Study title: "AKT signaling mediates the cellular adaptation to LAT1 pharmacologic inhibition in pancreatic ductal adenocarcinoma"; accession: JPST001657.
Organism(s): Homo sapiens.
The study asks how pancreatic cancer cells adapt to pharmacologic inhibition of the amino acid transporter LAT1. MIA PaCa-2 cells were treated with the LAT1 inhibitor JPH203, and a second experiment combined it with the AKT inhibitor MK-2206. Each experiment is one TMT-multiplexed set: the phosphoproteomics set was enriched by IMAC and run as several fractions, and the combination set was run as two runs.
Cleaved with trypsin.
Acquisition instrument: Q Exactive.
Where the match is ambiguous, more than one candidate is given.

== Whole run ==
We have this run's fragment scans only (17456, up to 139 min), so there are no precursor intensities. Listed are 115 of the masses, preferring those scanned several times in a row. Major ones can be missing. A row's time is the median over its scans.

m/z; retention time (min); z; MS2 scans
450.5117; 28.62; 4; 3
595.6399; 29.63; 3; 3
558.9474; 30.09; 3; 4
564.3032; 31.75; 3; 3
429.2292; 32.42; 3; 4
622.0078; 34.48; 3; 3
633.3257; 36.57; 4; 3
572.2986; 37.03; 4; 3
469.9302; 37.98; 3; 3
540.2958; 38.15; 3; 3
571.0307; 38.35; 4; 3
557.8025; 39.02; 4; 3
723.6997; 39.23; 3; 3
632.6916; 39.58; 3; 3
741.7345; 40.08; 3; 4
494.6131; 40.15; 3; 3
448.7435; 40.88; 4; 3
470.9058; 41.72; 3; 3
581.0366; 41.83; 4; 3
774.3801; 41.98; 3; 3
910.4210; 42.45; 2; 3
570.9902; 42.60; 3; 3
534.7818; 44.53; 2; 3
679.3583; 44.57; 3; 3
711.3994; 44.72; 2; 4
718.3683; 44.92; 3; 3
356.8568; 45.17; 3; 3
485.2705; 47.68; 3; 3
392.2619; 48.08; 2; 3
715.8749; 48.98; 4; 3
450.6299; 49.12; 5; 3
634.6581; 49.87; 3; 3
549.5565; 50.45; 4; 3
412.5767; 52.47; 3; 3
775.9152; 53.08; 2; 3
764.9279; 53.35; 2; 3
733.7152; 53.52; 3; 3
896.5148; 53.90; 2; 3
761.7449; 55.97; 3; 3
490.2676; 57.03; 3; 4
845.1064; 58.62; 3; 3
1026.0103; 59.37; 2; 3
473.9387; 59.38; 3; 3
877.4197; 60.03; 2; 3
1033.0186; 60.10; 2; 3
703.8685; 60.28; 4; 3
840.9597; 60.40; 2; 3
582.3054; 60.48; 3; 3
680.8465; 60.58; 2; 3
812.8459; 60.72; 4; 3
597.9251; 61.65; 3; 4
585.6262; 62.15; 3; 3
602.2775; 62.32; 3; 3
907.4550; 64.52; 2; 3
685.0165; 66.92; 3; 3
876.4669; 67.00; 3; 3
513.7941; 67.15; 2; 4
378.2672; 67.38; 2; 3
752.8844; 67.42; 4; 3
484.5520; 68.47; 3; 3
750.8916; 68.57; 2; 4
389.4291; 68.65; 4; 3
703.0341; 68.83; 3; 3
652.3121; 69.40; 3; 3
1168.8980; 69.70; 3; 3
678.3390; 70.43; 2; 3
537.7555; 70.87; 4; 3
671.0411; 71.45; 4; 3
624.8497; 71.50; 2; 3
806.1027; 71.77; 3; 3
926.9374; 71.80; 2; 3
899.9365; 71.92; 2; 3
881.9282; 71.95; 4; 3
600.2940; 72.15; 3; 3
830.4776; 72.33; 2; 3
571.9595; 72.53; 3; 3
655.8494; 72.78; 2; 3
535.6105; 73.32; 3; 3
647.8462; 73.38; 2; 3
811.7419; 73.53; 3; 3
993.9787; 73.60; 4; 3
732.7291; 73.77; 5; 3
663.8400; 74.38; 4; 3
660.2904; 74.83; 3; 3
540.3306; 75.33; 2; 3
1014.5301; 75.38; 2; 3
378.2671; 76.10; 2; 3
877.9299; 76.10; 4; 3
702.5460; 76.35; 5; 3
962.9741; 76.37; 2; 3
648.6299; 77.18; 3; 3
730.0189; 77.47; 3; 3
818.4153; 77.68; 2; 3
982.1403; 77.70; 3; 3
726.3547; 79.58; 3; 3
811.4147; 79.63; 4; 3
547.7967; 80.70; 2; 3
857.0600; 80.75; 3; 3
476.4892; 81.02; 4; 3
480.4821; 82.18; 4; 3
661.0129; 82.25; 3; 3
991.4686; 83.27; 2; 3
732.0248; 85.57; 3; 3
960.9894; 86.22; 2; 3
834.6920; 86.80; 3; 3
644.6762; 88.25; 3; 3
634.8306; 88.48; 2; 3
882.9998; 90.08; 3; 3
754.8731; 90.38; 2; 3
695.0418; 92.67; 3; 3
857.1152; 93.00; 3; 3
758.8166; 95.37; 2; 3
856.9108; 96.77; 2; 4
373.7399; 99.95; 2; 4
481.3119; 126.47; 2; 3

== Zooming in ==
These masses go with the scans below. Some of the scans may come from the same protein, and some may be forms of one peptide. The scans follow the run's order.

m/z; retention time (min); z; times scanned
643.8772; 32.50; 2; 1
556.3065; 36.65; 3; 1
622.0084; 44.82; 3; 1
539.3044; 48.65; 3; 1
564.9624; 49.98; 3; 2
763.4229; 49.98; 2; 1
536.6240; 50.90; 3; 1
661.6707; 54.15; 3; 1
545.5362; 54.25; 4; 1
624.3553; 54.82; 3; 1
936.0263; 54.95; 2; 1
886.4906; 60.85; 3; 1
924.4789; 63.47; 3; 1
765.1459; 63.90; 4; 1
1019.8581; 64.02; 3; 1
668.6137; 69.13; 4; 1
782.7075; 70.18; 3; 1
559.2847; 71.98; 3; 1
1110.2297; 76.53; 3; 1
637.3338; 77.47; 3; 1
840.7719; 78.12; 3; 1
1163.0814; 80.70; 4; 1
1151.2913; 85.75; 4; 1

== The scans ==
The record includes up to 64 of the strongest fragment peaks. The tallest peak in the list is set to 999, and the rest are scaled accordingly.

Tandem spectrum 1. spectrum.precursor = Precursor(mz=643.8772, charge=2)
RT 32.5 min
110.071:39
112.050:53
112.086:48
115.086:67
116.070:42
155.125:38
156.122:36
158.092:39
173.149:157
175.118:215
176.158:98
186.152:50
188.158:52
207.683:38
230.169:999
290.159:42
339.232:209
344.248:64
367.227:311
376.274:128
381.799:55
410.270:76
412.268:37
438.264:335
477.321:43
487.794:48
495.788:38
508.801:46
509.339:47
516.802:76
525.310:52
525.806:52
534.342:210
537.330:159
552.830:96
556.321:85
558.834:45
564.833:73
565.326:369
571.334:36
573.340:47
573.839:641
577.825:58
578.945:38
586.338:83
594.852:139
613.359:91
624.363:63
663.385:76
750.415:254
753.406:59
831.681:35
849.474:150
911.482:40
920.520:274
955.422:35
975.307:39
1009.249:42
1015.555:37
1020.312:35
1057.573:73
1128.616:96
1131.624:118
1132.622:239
Best candidate: [+229.1629]-HAVSEGTK[+229.1629] (99%)
Peak identities: 230.169: intact tag; 438.264: b2; 367.227: b1; 920.520: y7; 750.415: y5; 534.342: y3; 339.232: a1; 537.330: b3; 376.274: y1; 663.385: y4; 410.270: a2; 624.363: b4; 753.406: b5; 509.339: a3; 477.321: y2; 911.482: b7; 110.071: immonium H

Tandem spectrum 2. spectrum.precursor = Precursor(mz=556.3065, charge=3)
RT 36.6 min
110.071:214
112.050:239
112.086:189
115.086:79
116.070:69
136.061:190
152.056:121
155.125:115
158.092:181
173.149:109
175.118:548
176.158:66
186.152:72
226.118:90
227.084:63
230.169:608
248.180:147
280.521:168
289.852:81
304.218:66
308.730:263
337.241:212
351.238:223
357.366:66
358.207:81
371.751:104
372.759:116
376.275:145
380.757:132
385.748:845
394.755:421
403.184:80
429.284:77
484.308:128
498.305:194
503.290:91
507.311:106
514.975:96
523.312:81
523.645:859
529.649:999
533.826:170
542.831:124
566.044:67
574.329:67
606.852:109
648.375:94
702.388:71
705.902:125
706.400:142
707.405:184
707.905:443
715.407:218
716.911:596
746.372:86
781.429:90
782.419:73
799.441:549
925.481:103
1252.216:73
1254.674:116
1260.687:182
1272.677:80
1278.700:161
Best candidate: [+229.1629]-GK[+229.1629]GS[+79.9663]PQAQTVR (99%)
Peak identities: 523.645: prec-98^3; 385.748: b4-98^2; 230.169: intact tag; 799.441: y7; 175.118: y1; 351.238: b3^2; 498.305: b6-98^2; 112.086: immonium R-17; 158.092: y1-17; 533.826: b7-98^2; 925.481: y9-98; 648.375: b9-98^2; 503.290: y4; 781.429: y7-18; 358.207: y3-17; 782.419: y7-17; 702.388: y6; 574.329: y5

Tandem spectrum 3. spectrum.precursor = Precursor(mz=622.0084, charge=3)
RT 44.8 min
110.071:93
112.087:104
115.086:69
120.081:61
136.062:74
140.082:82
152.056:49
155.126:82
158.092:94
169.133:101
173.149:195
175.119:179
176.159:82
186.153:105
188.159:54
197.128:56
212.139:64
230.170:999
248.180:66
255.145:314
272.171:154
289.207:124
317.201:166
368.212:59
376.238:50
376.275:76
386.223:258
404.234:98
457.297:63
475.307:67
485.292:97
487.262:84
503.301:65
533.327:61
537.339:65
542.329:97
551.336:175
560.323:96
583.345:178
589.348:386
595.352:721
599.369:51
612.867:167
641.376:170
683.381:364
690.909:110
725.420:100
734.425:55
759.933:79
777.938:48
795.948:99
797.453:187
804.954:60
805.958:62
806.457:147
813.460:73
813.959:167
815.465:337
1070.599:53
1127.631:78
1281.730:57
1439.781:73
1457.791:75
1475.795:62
Best candidate: [+229.1629]-SSVGPS[+79.9663]K[+229.1629]PVSQPR (60%); alternatively [+229.1629]-SS[+79.9663]VGPSK[+229.1629]PVSQPR (35%)
The doubt is over which residue is modified.
Peak identities (first sequence): 230.170: intact tag; 589.348: prec-98^3; 683.381: y6; 255.145: y2-17; 386.223: b2-18; 175.119: y1; 317.201: b1; 272.171: y2; 289.207: a1; 112.087: immonium R-17; 725.420: y12-98^2; 404.234: b2; 485.292: b3-18; 542.329: b7-98^2; 560.323: b4; 158.092: y1-17; 487.262: y4; 475.307: a3; 503.301: b3; 376.238: a2

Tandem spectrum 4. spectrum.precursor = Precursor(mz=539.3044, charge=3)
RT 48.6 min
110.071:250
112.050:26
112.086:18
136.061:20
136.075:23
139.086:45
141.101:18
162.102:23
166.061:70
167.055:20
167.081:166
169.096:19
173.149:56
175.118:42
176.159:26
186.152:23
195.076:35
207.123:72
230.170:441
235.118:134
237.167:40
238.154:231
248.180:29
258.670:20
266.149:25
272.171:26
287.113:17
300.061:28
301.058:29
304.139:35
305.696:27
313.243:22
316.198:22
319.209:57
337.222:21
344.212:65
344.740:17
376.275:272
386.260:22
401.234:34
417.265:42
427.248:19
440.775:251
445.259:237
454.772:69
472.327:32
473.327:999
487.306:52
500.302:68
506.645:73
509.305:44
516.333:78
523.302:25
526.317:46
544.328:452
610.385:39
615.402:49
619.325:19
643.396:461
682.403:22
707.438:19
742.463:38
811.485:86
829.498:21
Best candidate: [+229.1629]-NTVVVS[+79.9663]PHPK[+229.1629] (99%)
Peak identities: 473.327: y2; 643.396: b4; 544.328: b3; 230.170: intact tag; 376.275: y1; 110.071: immonium H; 445.259: b2; 235.118: PH internal; 811.485: b6-98; 516.333: a3; 506.645: prec-98^3; 207.123: PH-28 internal; 344.212: b1; 615.402: a4; 526.317: b3-18; 417.265: a2; 237.167: y2^2; 610.385: y3; 742.463: b5; 305.696: y3^2; 523.302: b8-98^2; 707.438: y4; 427.248: b2-18

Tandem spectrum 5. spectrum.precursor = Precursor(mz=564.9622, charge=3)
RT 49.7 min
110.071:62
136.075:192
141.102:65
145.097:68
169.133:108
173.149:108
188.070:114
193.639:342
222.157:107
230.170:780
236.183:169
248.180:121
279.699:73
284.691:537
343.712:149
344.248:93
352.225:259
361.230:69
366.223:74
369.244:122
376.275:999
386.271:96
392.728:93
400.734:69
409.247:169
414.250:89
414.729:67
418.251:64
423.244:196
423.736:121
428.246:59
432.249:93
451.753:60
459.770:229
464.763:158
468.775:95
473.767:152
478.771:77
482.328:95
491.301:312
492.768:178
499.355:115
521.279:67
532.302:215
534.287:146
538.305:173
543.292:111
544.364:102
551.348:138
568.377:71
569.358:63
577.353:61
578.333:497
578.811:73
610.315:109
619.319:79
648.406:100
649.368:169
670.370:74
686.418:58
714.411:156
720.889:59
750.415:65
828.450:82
Best candidate: no confident match

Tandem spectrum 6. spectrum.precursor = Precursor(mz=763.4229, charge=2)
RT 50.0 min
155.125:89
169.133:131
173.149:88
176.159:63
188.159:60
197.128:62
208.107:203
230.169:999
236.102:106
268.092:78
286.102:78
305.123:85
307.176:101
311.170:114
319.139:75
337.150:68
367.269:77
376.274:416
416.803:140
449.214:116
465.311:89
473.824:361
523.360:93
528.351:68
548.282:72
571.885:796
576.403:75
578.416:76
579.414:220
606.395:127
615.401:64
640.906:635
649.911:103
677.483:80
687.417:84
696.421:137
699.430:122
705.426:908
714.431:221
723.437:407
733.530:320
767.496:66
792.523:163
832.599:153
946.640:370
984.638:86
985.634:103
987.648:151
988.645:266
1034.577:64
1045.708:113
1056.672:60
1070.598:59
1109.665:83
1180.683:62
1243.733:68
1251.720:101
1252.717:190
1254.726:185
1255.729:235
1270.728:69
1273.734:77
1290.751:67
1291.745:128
Best candidate: [+42.0106]-SSS[+79.9663]PVNVK[+229.1629]K[+229.1629] (85%); alternatively [+42.0106]-SS[+79.9663]SPVNVK[+229.1629]K[+229.1629] (15%)
The doubt is over which residue is modified.
Peak identities (first sequence): 230.169: intact tag; 571.885: y6^2; 376.274: y1; 946.640: y4; 473.824: y4^2; 733.530: y2; 714.431: prec-98^2; 832.599: y3; 1291.745: y7-18; 606.395: y7-98^2; 311.170: PVN internal; 1045.708: y5; 649.911: y8-98^2; 523.360: y5^2; 465.311: y4-17^2; 286.102: b3-98; 767.496: PVNVK[+229.1629] internal

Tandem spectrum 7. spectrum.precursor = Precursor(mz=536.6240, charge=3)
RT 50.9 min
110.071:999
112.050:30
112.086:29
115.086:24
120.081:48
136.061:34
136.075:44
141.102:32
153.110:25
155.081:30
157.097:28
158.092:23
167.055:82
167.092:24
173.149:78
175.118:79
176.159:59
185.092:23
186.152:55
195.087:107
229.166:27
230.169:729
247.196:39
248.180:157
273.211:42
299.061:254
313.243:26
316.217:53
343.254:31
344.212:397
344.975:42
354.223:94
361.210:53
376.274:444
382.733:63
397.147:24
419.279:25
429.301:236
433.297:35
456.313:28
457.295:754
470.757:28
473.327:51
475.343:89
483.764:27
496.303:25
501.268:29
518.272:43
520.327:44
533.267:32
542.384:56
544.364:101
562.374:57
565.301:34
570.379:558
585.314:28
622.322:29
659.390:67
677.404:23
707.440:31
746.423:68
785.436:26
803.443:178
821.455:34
Best candidate: [+229.1629]-NIIHGS[+79.9663]DSVK[+229.1629] (85%); alternatively [+229.1629]-NIIHGSDS[+79.9663]VK[+229.1629] (15%)
The doubt is over which residue is modified.
Peak identities (first sequence): 110.071: immonium H; 457.295: b2; 230.169: intact tag; 570.379: b3; 376.274: y1; 344.212: b1; 429.301: a2; 803.443: y6-98; 195.087: HG internal; 544.364: y3-18; 354.223: b4^2; 475.343: y2; 746.423: y5-98; 659.390: y4-18; 382.733: b5^2; 562.374: y3; 542.384: a3; 316.217: a1; 518.272: b8-98^2; 707.440: b4; 470.757: y7-98^2; 167.092: HG-28 internal; 677.404: y4

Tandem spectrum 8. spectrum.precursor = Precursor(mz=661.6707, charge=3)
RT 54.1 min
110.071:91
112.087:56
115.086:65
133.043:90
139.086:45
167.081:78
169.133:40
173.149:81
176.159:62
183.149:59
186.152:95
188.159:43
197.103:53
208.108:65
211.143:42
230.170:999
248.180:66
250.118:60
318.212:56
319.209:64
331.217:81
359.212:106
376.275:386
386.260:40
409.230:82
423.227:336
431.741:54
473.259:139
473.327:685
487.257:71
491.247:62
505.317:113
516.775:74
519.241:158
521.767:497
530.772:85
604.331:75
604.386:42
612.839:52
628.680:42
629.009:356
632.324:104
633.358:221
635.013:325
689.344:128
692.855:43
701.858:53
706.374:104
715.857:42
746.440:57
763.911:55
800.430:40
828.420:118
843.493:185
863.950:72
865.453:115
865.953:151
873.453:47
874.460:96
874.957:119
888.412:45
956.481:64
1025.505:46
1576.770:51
Best candidate: [+229.1629]-EC[+57.0215]LGRQS[+79.9663]PLC[+57.0215]PK[+229.1629] (99%)
Peak identities: 230.170: intact tag; 473.327: y2; 521.767: b7-98^2; 376.275: y1; 629.009: prec-98^3; 423.227: b5^2; 633.358: y3; 843.493: y5; 519.241: b2; 689.344: b4; 828.420: b5-17; 359.212: b1; 632.324: b3; 133.043: immonium C(cam); 331.217: a1; 604.331: a3; 487.257: b6^2; 956.481: b6-17; 491.247: a2; 183.149: PL-28 internal; 746.440: y4; 112.087: immonium R-17; 763.911: y11-98^2; 211.143: PL internal

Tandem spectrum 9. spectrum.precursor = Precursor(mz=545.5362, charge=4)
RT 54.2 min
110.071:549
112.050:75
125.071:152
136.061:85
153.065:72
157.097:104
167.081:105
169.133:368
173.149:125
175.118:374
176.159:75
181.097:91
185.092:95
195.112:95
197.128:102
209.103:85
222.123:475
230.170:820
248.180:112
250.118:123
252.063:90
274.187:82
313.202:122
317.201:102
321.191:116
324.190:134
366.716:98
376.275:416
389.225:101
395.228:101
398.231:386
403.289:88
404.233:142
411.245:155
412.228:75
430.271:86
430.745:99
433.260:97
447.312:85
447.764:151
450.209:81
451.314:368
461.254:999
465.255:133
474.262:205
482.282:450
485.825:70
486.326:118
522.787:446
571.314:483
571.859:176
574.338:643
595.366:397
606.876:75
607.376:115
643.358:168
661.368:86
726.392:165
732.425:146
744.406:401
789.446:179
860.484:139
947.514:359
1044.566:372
Best candidate: [+229.1629]-SSGLST[+79.9663]PVPPSAGHLAHVR (90%); alternatively [+229.1629]-SSGLS[+79.9663]TPVPPSAGHLAHVR (10%)
The doubt is over which residue is modified.
Peak identities (first sequence): 461.254: b3; 230.170: intact tag; 574.338: b4; 110.071: immonium H; 571.314: y11^2; 482.282: y4; 522.787: y10^2; 744.406: b6-98; 595.366: y5; 175.118: y1; 1044.566: y10; 169.133: PV-28 internal; 947.514: y9; 474.262: y9^2; 789.446: y7; 643.358: b5-18; 411.245: y3; 732.425: y6; 404.233: b2; 860.484: y8; 465.255: y4-17; 167.081: PS-18 internal; 157.097: PS-28 internal; 317.201: b1; 197.128: PV internal; 395.228: y7^2; 430.745: y8^2; 366.716: y6^2; 433.260: a3; 185.092: PS internal; 195.112: PP internal; 661.368: b5; 209.103: AH internal; 274.187: y2; 450.209: PSAGH internal

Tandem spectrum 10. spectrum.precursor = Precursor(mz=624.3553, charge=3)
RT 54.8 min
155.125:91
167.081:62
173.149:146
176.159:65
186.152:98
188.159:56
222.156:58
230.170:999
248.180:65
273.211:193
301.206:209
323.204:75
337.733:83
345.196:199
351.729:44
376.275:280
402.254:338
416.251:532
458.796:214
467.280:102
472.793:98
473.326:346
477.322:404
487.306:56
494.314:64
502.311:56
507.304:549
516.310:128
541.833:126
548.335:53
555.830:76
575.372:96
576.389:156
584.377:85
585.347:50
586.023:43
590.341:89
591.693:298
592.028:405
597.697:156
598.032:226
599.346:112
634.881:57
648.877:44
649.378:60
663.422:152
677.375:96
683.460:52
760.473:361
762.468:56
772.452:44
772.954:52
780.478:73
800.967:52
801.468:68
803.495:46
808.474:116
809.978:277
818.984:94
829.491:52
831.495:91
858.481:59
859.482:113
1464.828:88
Best candidate: [+229.1629]-DK[+229.1629]EIS[+79.9663]PSVTK[+229.1629] (99%)
Peak identities: 230.170: intact tag; 507.304: b5-98^2; 416.251: b3^2; 592.028: prec-98^3 13C; 477.322: y2; 760.473: y5; 591.693: prec-98^3; 376.275: y1; 345.196: b1; 576.389: y3; 663.422: y4; 599.346: b7-98^2; 472.793: b4^2; 831.495: b3; 555.830: b6-98^2; 649.378: b8-98^2 13C; 829.491: y6-98; 803.495: a3; 351.729: b2^2; 648.877: b8-98^2

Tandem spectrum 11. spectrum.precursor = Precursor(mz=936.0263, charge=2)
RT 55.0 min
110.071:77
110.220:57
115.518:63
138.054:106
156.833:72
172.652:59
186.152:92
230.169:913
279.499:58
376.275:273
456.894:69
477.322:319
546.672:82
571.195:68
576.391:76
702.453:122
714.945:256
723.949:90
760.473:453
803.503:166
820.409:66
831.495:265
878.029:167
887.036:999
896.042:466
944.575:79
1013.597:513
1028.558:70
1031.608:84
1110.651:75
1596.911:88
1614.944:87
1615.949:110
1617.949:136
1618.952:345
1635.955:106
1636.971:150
Same neutral mass as scan 10, at another charge and at about the same time. Recurring here: scan 10's b3, y1, y2, y3 and y5.
Best candidate: [+229.1629]-DK[+229.1629]EIS[+79.9663]PSVTK[+229.1629] (98%)
Peak identities: 887.036: prec-98^2; 230.169: intact tag; 1013.597: b5-98; 760.473: y5; 477.322: y2; 376.275: y1; 831.495: b3; 714.945: y9-98^2; 803.503: a3; 702.453: b2; 944.575: b4; 576.391: y3; 1110.651: b6-98

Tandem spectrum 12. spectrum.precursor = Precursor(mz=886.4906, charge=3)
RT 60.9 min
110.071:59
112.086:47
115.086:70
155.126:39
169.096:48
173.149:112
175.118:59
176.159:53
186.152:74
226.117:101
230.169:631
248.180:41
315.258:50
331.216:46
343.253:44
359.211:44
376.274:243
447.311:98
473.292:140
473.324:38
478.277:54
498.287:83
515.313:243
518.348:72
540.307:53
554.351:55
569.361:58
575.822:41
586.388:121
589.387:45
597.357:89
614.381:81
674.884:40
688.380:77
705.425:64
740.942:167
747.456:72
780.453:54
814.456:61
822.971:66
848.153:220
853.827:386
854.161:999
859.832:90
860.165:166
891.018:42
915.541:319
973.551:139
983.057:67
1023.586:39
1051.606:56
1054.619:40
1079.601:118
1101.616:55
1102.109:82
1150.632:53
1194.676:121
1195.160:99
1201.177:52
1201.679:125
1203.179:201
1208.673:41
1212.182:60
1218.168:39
Best candidate: [+229.1629]-ERVPS[+79.9663]VAEAPQLRPAGTAAAK[+229.1629] (99%)
Peak identities: 854.161: prec-98^3 13C; 230.169: intact tag; 853.827: prec-98^3; 915.541: y8; 515.313: b2; 376.274: y1; 740.942: y13^2; 973.551: y18-98^2; 586.388: a3; 1079.601: b8-98; 226.117: PAG internal; 447.311: y2; 597.357: b3-17; 498.287: b2-17; 614.381: b3; 688.380: b11-98^2; 518.348: y3; 747.456: y6; 822.971: b13-98^2; 705.425: y12^2; 780.453: b5-98; 540.307: b8-98^2; 1150.632: b9-98; 112.086: immonium R-17; 331.216: a1; 589.387: y4; 359.211: b1; 575.822: b9-98^2; 1054.619: y9-17

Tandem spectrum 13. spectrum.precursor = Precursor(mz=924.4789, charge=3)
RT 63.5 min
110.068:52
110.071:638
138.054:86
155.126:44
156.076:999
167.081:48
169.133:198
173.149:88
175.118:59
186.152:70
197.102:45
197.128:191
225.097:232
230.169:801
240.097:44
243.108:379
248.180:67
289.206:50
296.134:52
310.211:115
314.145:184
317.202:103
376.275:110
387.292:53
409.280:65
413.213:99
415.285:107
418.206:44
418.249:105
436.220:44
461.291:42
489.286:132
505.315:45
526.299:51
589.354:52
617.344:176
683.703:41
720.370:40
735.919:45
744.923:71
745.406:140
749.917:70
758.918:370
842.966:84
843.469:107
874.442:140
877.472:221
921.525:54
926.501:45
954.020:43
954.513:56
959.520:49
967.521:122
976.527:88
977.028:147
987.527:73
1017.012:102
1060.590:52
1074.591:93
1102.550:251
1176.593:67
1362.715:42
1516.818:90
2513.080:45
Best candidate: [+229.1629]-STAQQELDGK[+229.1629]PAS[+79.9663]PTPVIVASH (80%); alternatively [+229.1629]-STAQQELDGK[+229.1629]PASPT[+79.9663]PVIVASH (15%)
The doubt is over which residue is modified.
Peak identities (first sequence): 156.076: y1; 230.169: intact tag; 110.071: immonium H; 243.108: y2; 758.918: b10^2; 1102.550: b8; 225.097: y2-18; 877.472: b13-98^2; 169.133: PV-28 internal; 197.128: PV internal; 314.145: y3; 617.344: b4; 977.028: b15-98^2 13C; 874.442: b6; 745.406: b5; 489.286: b3; 310.211: PVI internal; 415.285: GK[+229.1629] internal; 843.469: b12^2 13C; 418.249: b2; 317.202: b1; 413.213: y4; 1074.591: b17-98^2; 976.527: b15-98^2; 842.966: b12^2; 987.527: b7; 749.917: b10-18^2; 409.280: PVIV internal; 387.292: GK[+229.1629]-28 internal; 296.134: y3-18; 526.299: y5; 289.206: a1; 461.291: a3

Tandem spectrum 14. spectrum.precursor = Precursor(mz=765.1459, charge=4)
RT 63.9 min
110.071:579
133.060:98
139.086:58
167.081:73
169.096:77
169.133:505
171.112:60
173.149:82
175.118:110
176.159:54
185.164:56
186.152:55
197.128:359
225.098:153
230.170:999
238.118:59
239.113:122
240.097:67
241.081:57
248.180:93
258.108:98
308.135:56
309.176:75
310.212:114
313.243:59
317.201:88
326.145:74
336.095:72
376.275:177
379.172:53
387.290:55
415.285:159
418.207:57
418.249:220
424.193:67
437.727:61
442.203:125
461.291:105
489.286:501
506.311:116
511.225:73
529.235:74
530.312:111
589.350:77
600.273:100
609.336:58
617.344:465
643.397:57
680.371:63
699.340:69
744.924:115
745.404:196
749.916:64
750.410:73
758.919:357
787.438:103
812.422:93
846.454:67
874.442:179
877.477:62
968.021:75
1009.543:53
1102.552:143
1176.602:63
Best candidate: [+229.1629]-STAQQELDGK[+229.1629]PAS[+79.9663]PTPVIVASHTAN (70%); alternatively [+229.1629]-STAQQELDGK[+229.1629]PASPT[+79.9663]PVIVASHTAN (25%)
The doubt is over which residue is modified.
Peak identities (first sequence): 230.170: intact tag; 110.071: immonium H; 169.133: PV-28 internal; 489.286: b3; 617.344: b4; 197.128: PV internal; 758.919: b10^2; 418.249: b2; 745.404: b5; 874.442: b6; 415.285: GK[+229.1629] internal; 225.098: SH internal; 1102.552: b8; 442.203: y4; 239.113: HT internal; 310.212: PVI internal; 530.312: DGK[+229.1629] internal; 461.291: a3; 600.273: y6; 133.060: y1; 258.108: QE internal; 812.422: y8; 317.201: b1; 169.096: PA internal; 589.350: a4; 529.235: y5; 326.145: SHT internal; 750.410: b10-17^2; 511.225: y5-18; 336.095: PAS[+79.9663] internal; 699.340: y7; 424.193: y4-18; 240.097: QE-18 internal; 846.454: a6; 749.916: b10-18^2; 877.477: b13-98^2; 171.112: VA internal; 643.397: LDGK[+229.1629] internal; 308.135: SHT-18 internal; 387.290: GK[+229.1629]-28 internal

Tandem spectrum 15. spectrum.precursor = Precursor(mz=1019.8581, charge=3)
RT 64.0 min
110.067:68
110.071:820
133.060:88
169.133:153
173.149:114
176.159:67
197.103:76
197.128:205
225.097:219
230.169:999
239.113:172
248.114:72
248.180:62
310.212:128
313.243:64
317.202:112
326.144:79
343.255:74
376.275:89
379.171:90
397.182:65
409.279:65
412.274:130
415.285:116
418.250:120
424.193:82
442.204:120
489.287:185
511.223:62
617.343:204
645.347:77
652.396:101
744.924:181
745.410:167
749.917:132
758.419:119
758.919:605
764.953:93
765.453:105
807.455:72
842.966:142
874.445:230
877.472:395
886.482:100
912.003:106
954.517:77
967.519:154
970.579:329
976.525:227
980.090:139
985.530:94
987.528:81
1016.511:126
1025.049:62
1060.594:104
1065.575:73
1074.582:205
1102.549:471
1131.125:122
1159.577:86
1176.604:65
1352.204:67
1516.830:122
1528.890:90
Best candidate: [+229.1629]-STAQQELDGK[+229.1629]PASPT[+79.9663]PVIVASHTAN (40%); alternatively [+229.1629]-STAQQELDGK[+229.1629]PASPTPVIVAS[+79.9663]HTAN (35%); alternatively [+229.1629]-STAQQELDGK[+229.1629]PAS[+79.9663]PTPVIVASHTAN (20%)
The doubt is over which residue is modified.
Peak identities (first sequence): 230.169: intact tag; 110.071: immonium H; 758.919: b10^2; 1102.549: b8; 877.472: b13-18^2; 874.445: b6; 976.525: b15-98^2; 225.097: SH internal; 197.128: PV internal; 1074.582: b17-98^2; 617.343: b4; 489.287: b3; 239.113: HT internal; 745.410: b5; 169.133: PV-28 internal; 842.966: b12^2; 749.917: b10-18^2; 310.212: PVI internal; 1016.511: b15-18^2; 1131.125: b18-98^2; 1516.830: b10; 418.250: b2; 442.204: y4; 415.285: GK[+229.1629] internal; 317.202: b1; 886.482: b13^2; 133.060: y1; 1159.577: b9; 424.193: y4-18; 987.528: b7; 326.144: SHT internal; 197.103: SH-28 internal; 807.455: b11^2; 409.279: PVIV internal; 397.182: ASHT internal; 511.223: y5-18; 1025.049: b16-98^2

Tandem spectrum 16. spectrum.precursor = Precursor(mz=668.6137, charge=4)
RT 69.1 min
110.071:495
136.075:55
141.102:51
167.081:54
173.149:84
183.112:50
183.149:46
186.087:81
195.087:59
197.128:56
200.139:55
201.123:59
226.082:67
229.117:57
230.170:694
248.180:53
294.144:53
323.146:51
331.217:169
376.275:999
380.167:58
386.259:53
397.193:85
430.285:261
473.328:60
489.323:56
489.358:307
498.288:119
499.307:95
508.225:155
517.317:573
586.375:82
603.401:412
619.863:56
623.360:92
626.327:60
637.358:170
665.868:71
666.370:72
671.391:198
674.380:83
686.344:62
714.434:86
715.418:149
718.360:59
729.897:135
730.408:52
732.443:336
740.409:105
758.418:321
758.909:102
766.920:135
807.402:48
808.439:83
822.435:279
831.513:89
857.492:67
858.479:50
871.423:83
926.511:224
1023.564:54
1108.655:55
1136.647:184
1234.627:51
Best candidate: [+229.1629]-TVSPGSVS[+79.9663]PIHGQGQVVENLK[+229.1629] (99%)
Peak identities: 376.275: y1; 230.170: intact tag; 517.317: b3; 110.071: immonium H; 603.401: y3; 732.443: y4; 758.418: b6; 489.358: y2; 822.435: b15-98^2; 430.285: b2; 926.511: b8-98; 671.391: b5; 1136.647: b10-98; 637.358: b11-98^2; 331.217: b1; 715.418: y4-17; 729.897: b13-98^2; 740.409: b6-18; 499.307: b3-18; 831.513: y5; 714.434: y4-18; 871.423: b15^2; 586.375: y3-17; 186.087: GQ internal; 666.370: b12-98^2 13C; 665.868: b12-98^2; 857.492: b7; 686.344: b11^2; 201.123: VE-28 internal; 195.087: HG internal; 380.167: HGQG internal; 229.117: VE internal; 489.323: a3; 1023.564: b9-98; 323.146: HGQ internal; 1234.627: b10; 807.402: b14^2

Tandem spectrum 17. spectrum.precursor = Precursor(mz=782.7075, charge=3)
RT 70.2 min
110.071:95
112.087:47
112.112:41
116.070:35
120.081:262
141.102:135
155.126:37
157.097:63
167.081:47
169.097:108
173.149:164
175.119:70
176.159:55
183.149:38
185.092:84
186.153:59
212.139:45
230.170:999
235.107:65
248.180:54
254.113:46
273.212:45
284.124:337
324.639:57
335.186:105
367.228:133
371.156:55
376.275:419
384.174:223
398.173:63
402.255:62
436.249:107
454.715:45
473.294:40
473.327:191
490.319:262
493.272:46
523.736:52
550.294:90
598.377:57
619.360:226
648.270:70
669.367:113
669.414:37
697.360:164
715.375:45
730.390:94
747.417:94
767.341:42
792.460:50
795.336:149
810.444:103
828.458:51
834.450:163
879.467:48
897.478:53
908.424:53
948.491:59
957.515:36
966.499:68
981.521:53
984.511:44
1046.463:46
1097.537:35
Best candidate: [+229.1629]-HS[+79.9663]GGFLSSPADFSQENK[+229.1629] (99%)
Peak identities: 230.170: intact tag; 376.275: y1; 284.124: PAD internal; 120.081: immonium F; 490.319: y2; 619.360: y3; 697.360: b5-98; 834.450: y5; 795.336: b5; 141.102: PA-28 internal; 367.228: b1; 169.097: PA internal; 436.249: b2-98; 810.444: b6-98; 110.071: immonium H; 747.417: y4; 730.390: y4-17; 550.294: b4-98; 185.092: SP internal; 648.270: b4; 235.107: FS internal; 398.173: b5^2; 157.097: SP-28 internal; 324.639: b4^2; 371.156: SPAD internal; 897.478: b7-98; 908.424: b6; 981.521: y6; 167.081: SP-18 internal; 493.272: b3-98; 454.715: b6^2; 984.511: b8-98; 767.341: a5; 473.294: y2-17

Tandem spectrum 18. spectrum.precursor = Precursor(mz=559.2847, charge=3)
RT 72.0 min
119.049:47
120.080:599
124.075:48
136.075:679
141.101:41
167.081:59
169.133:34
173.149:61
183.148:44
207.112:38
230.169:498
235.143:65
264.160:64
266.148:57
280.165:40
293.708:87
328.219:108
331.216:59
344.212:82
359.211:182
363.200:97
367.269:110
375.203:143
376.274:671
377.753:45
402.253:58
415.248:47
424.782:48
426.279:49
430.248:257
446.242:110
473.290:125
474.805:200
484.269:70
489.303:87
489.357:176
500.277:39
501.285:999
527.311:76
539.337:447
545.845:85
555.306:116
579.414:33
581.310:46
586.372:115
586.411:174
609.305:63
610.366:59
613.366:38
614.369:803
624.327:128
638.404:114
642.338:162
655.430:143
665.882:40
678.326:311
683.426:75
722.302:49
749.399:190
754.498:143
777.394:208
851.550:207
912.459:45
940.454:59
Best candidate: [+229.1629]-ESYS[+79.9663]VYVYK[+229.1629] (98%)
Peak identities: 136.075: immonium Y; 376.274: y1; 230.169: intact tag; 539.337: y2; 678.326: b4-98; 777.394: b5-98; 359.211: b1; 638.404: y3; 446.242: b2; 609.305: b3; 940.454: b6-98; 331.216: a1; 581.310: a3

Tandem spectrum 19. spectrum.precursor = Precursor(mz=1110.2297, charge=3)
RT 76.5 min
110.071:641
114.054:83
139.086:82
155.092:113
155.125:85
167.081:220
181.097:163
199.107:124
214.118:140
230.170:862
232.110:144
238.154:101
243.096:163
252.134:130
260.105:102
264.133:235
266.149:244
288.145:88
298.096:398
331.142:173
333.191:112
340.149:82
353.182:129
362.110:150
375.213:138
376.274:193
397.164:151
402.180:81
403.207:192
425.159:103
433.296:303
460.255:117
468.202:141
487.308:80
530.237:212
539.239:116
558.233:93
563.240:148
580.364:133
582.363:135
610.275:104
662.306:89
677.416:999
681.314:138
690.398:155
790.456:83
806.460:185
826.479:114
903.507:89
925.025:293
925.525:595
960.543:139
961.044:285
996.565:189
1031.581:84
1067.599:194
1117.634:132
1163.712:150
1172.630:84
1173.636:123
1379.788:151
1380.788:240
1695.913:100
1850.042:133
Best candidate: [+42.0106]-AEPPS[+79.9663]PVHC[+57.0215]VAAAAPTATVSEK[+229.1629]EPFGK[+229.1629] (99%)
Peak identities: 677.416: y4; 230.170: intact tag; 110.071: immonium H; 925.525: y13^2 13C; 433.296: y2; 925.025: y13^2; 961.044: y14^2 13C; 1380.788: y8 13C; 376.274: y1; 806.460: y5; 331.142: C[+57.0215]VA internal; 243.096: b2; 690.398: y8^2; 397.164: VHC[+57.0215] internal; 1379.788: y8; 362.110: PPS[+79.9663] internal; 1163.712: y6; 468.202: HC[+57.0215]VA internal; 214.118: AAA internal; 960.543: y14^2; 582.363: y6^2; 580.364: y3; 558.233: PPS[+79.9663]PV internal; 1031.581: y16^2; 790.456: y10^2; 114.054: b1; 340.149: b3; 402.180: C[+57.0215]VAA internal

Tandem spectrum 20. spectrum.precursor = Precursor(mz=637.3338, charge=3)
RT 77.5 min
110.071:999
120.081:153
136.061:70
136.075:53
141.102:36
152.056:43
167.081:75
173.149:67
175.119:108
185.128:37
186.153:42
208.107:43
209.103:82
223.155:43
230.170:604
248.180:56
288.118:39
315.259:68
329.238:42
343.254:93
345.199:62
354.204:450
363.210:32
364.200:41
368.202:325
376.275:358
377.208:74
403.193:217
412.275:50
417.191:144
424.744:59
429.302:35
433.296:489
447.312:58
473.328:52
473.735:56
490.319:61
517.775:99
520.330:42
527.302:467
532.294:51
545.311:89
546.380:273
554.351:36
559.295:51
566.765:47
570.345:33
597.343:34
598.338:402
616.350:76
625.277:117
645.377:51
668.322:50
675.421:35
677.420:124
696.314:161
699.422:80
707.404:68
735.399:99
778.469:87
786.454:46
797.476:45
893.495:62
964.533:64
Best candidate: [+229.1629]-IS[+79.9663]DAHLADTMIGK[+229.1629] (99%)
Peak identities: 110.071: immonium H; 230.170: intact tag; 433.296: y2; 527.302: b3-98; 598.338: b4-98; 376.275: y1; 368.202: b5-98^2; 546.380: y3; 696.314: b4; 417.191: b5^2; 677.420: y4; 625.277: b3; 735.399: b5-98; 517.775: b8-98^2; 343.254: b1; 778.469: y5; 209.103: AH internal; 315.259: a1; 964.533: y7; 893.495: y6; 424.744: b6-98^2; 473.735: b6^2; 668.322: a4; 412.275: b2-98; 566.765: b8^2; 288.118: ADT internal; 185.128: LA internal

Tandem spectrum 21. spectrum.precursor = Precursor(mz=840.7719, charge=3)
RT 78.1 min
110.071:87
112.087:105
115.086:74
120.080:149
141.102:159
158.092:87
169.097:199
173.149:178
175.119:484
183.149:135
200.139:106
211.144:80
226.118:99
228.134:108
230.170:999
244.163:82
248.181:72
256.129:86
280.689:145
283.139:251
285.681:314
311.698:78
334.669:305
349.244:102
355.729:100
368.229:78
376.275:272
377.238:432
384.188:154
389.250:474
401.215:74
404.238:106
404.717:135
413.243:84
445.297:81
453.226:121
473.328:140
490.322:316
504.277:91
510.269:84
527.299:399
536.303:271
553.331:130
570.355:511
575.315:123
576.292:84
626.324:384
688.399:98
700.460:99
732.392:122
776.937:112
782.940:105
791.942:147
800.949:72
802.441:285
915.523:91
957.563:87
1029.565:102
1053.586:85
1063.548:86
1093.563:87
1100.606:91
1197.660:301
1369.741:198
Best candidate: [+229.1629]-TRTPAS[+79.9663]IN[+0.9840]ATPANINLADLTR (85%); alternatively something unlisted (15%)
Peak identities: 230.170: intact tag; 570.355: b3-18; 175.119: y1; 389.250: y3; 527.299: b8-98^2; 285.681: b3-18^2; 1197.660: y11; 802.441: y7; 283.139: PAN internal; 1369.741: y13; 384.188: TPAN internal; 575.315: y5; 453.226: b6-18^2; 112.087: immonium R-17; 1029.565: y9; 688.399: y6; 915.523: y8; 504.277: y4; 1100.606: y10; 158.092: y1-17; 1053.586: b8-98; 576.292: b8^2; 413.243: b6-98^2; 510.269: PANIN internal; 244.163: b2^2

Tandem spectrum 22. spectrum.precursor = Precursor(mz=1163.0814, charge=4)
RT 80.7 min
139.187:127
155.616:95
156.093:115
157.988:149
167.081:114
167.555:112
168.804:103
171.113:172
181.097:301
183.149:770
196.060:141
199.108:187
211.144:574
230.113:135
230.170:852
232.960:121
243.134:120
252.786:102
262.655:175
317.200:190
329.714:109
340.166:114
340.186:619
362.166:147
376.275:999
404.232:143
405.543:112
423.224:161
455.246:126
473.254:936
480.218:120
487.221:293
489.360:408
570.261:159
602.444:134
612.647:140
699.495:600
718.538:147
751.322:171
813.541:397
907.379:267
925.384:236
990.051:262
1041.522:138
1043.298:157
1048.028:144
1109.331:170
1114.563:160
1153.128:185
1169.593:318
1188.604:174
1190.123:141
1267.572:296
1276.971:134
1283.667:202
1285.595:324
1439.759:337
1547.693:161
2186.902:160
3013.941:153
Best candidate: [+229.1629]-SSS[+79.9663]PTSSLTQPIEM[+15.9949]PTLSSSPTEERPTVGPGQQDNPLLK[+229.1629] selected as M+1 (80%); alternatively something unlisted (20%)
Peak identities: 376.275: y1; 473.254: b3-98; 230.170: intact tag; 340.186: PIE internal; 699.495: y4; 489.360: y2; 813.541: y5; 1285.595: b10; 1267.572: b10-18; 487.221: PIEM[+15.9949] internal; 925.384: b7-18; 1283.667: y22^2; 317.200: b1; 1153.128: y19^2; 751.322: b5-18; 404.232: b2; 602.444: y3

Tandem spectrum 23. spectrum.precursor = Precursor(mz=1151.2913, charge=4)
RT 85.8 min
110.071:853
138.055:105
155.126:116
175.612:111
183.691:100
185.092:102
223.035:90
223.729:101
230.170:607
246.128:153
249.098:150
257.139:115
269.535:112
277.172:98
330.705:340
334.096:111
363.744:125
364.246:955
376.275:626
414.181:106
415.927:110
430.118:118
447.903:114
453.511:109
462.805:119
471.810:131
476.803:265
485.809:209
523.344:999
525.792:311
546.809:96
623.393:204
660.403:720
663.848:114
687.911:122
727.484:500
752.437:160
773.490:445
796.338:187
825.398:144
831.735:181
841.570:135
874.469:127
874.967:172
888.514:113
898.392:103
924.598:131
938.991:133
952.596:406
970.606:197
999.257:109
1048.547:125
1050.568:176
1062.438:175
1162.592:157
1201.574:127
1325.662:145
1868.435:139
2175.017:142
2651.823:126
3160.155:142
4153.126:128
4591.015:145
Best candidate: [+229.1629]-AK[+229.1629]S[+79.9663]PQPPVEEEDEHFDDTVVC[+57.0215]LDTYNC[+57.0215]DLHFK[+229.1629] (90%)
Peak identities: 523.344: y2; 364.246: b3-98^2; 110.071: immonium H; 660.403: y3; 376.275: y1; 230.170: intact tag; 727.484: b3-98; 773.490: y4; 952.596: b5-98; 330.705: y3^2; 525.792: b5^2; 476.803: b5-98^2; 623.393: b8-98^2; 1050.568: b5; 874.967: b12-98^2 13C; 752.437: b10-98^2; 1162.592: y7; 1325.662: y8; 938.991: b13-98^2; 874.469: b12-98^2; 1048.547: y6; 687.911: b9-98^2; 888.514: y5

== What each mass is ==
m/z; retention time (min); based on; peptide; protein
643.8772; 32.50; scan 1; [+229.1629]-HAVSEGTK[+229.1629]; H2BC5 (or a close relative)
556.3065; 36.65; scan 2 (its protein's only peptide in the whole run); [+229.1629]-GK[+229.1629]GS[+79.9663]PQAQTVR; KCNQ2 (rests on one peptide)
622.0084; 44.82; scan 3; [+229.1629]-SSVGPS[+79.9663]K[+229.1629]PVSQPR (site uncertain); SPIN1
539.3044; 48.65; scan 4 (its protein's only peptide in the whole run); [+229.1629]-NTVVVS[+79.9663]PHPK[+229.1629]; MCM9 (rests on one peptide)
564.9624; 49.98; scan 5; unknown; -
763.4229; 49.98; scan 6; [+42.0106]-SSS[+79.9663]PVNVK[+229.1629]K[+229.1629] (site uncertain); HNRNPU
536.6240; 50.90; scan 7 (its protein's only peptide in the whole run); [+229.1629]-NIIHGS[+79.9663]DSVK[+229.1629] (site uncertain); NME2P1 (or a close relative) (rests on one peptide)
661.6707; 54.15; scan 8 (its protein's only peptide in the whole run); [+229.1629]-EC[+57.0215]LGRQS[+79.9663]PLC[+57.0215]PK[+229.1629]; ZNF2 (rests on one peptide)
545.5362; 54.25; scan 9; [+229.1629]-SSGLST[+79.9663]PVPPSAGHLAHVR (site uncertain); KANK2
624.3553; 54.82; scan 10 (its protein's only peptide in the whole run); [+229.1629]-DK[+229.1629]EIS[+79.9663]PSVTK[+229.1629]; RYBP (rests on one peptide)
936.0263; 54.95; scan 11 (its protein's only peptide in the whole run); [+229.1629]-DK[+229.1629]EIS[+79.9663]PSVTK[+229.1629]; RYBP (rests on one peptide)
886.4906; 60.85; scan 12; [+229.1629]-ERVPS[+79.9663]VAEAPQLRPAGTAAAK[+229.1629]; KANK2
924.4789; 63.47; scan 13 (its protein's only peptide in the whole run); [+229.1629]-STAQQELDGK[+229.1629]PAS[+79.9663]PTPVIVASH (site uncertain); COPB2 (rests on one peptide)
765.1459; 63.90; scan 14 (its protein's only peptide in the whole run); [+229.1629]-STAQQELDGK[+229.1629]PAS[+79.9663]PTPVIVASHTAN (site uncertain); COPB2 (rests on one peptide)
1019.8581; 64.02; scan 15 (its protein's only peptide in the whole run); [+229.1629]-STAQQELDGK[+229.1629]PASPT[+79.9663]PVIVASHTAN (site uncertain); COPB2 (rests on one peptide)
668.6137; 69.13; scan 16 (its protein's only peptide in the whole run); [+229.1629]-TVSPGSVS[+79.9663]PIHGQGQVVENLK[+229.1629]; ITSN2 (rests on one peptide)
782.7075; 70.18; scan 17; [+229.1629]-HS[+79.9663]GGFLSSPADFSQENK[+229.1629]; KDM3B
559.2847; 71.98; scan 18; [+229.1629]-ESYS[+79.9663]VYVYK[+229.1629]; H2BC5 (or a close relative)
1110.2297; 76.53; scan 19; [+42.0106]-AEPPS[+79.9663]PVHC[+57.0215]VAAAAPTATVSEK[+229.1629]EPFGK[+229.1629]; RSBN1L
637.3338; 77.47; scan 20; [+229.1629]-IS[+79.9663]DAHLADTMIGK[+229.1629]; SPIN1
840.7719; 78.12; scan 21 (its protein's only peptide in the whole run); [+229.1629]-TRTPAS[+79.9663]IN[+0.9840]ATPANINLADLTR; SUPT6H (rests on one peptide)
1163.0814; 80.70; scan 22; [+229.1629]-SSS[+79.9663]PTSSLTQPIEM[+15.9949]PTLSSSPTEERPTVGPGQQDNPLLK[+229.1629] selected as M+1 (uncertain); KDM3B, if the peptide is right
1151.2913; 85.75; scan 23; [+229.1629]-AK[+229.1629]S[+79.9663]PQPPVEEEDEHFDDTVVC[+57.0215]LDTYNC[+57.0215]DLHFK[+229.1629]; HNRNPU

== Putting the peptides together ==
- Scans 1 and 18: 2 peptides of Histone H2B type 1-D (H2BC5, P58876). These scans cover residues 36-44 and 110-117 of its 126 residues. Each could also come from a close relative.
- Scans 3 and 20: 2 peptides of Spindlin-1 (SPIN1, Q9Y657). These scans cover residues 38-50 and 123-135 of its 262 residues.
- Scans 6 and 23: 2 peptides of Heterogeneous nuclear ribonucleoprotein U (HNRNPU, Q00839). These scans cover residues 2-10 and 269-300 of its 825 residues.
- Scans 9 and 12: 2 peptides of KN motif and ankyrin repeat domain-containing protein 2 (KANK2, Q63ZY3). These scans cover residues 171-189 and 536-556 of its 851 residues.
- Scans 13, 14 and 15: 2 peptides of Coatomer subunit beta' (COPB2, P35606). These scans cover residues 847-871 of its 906 residues.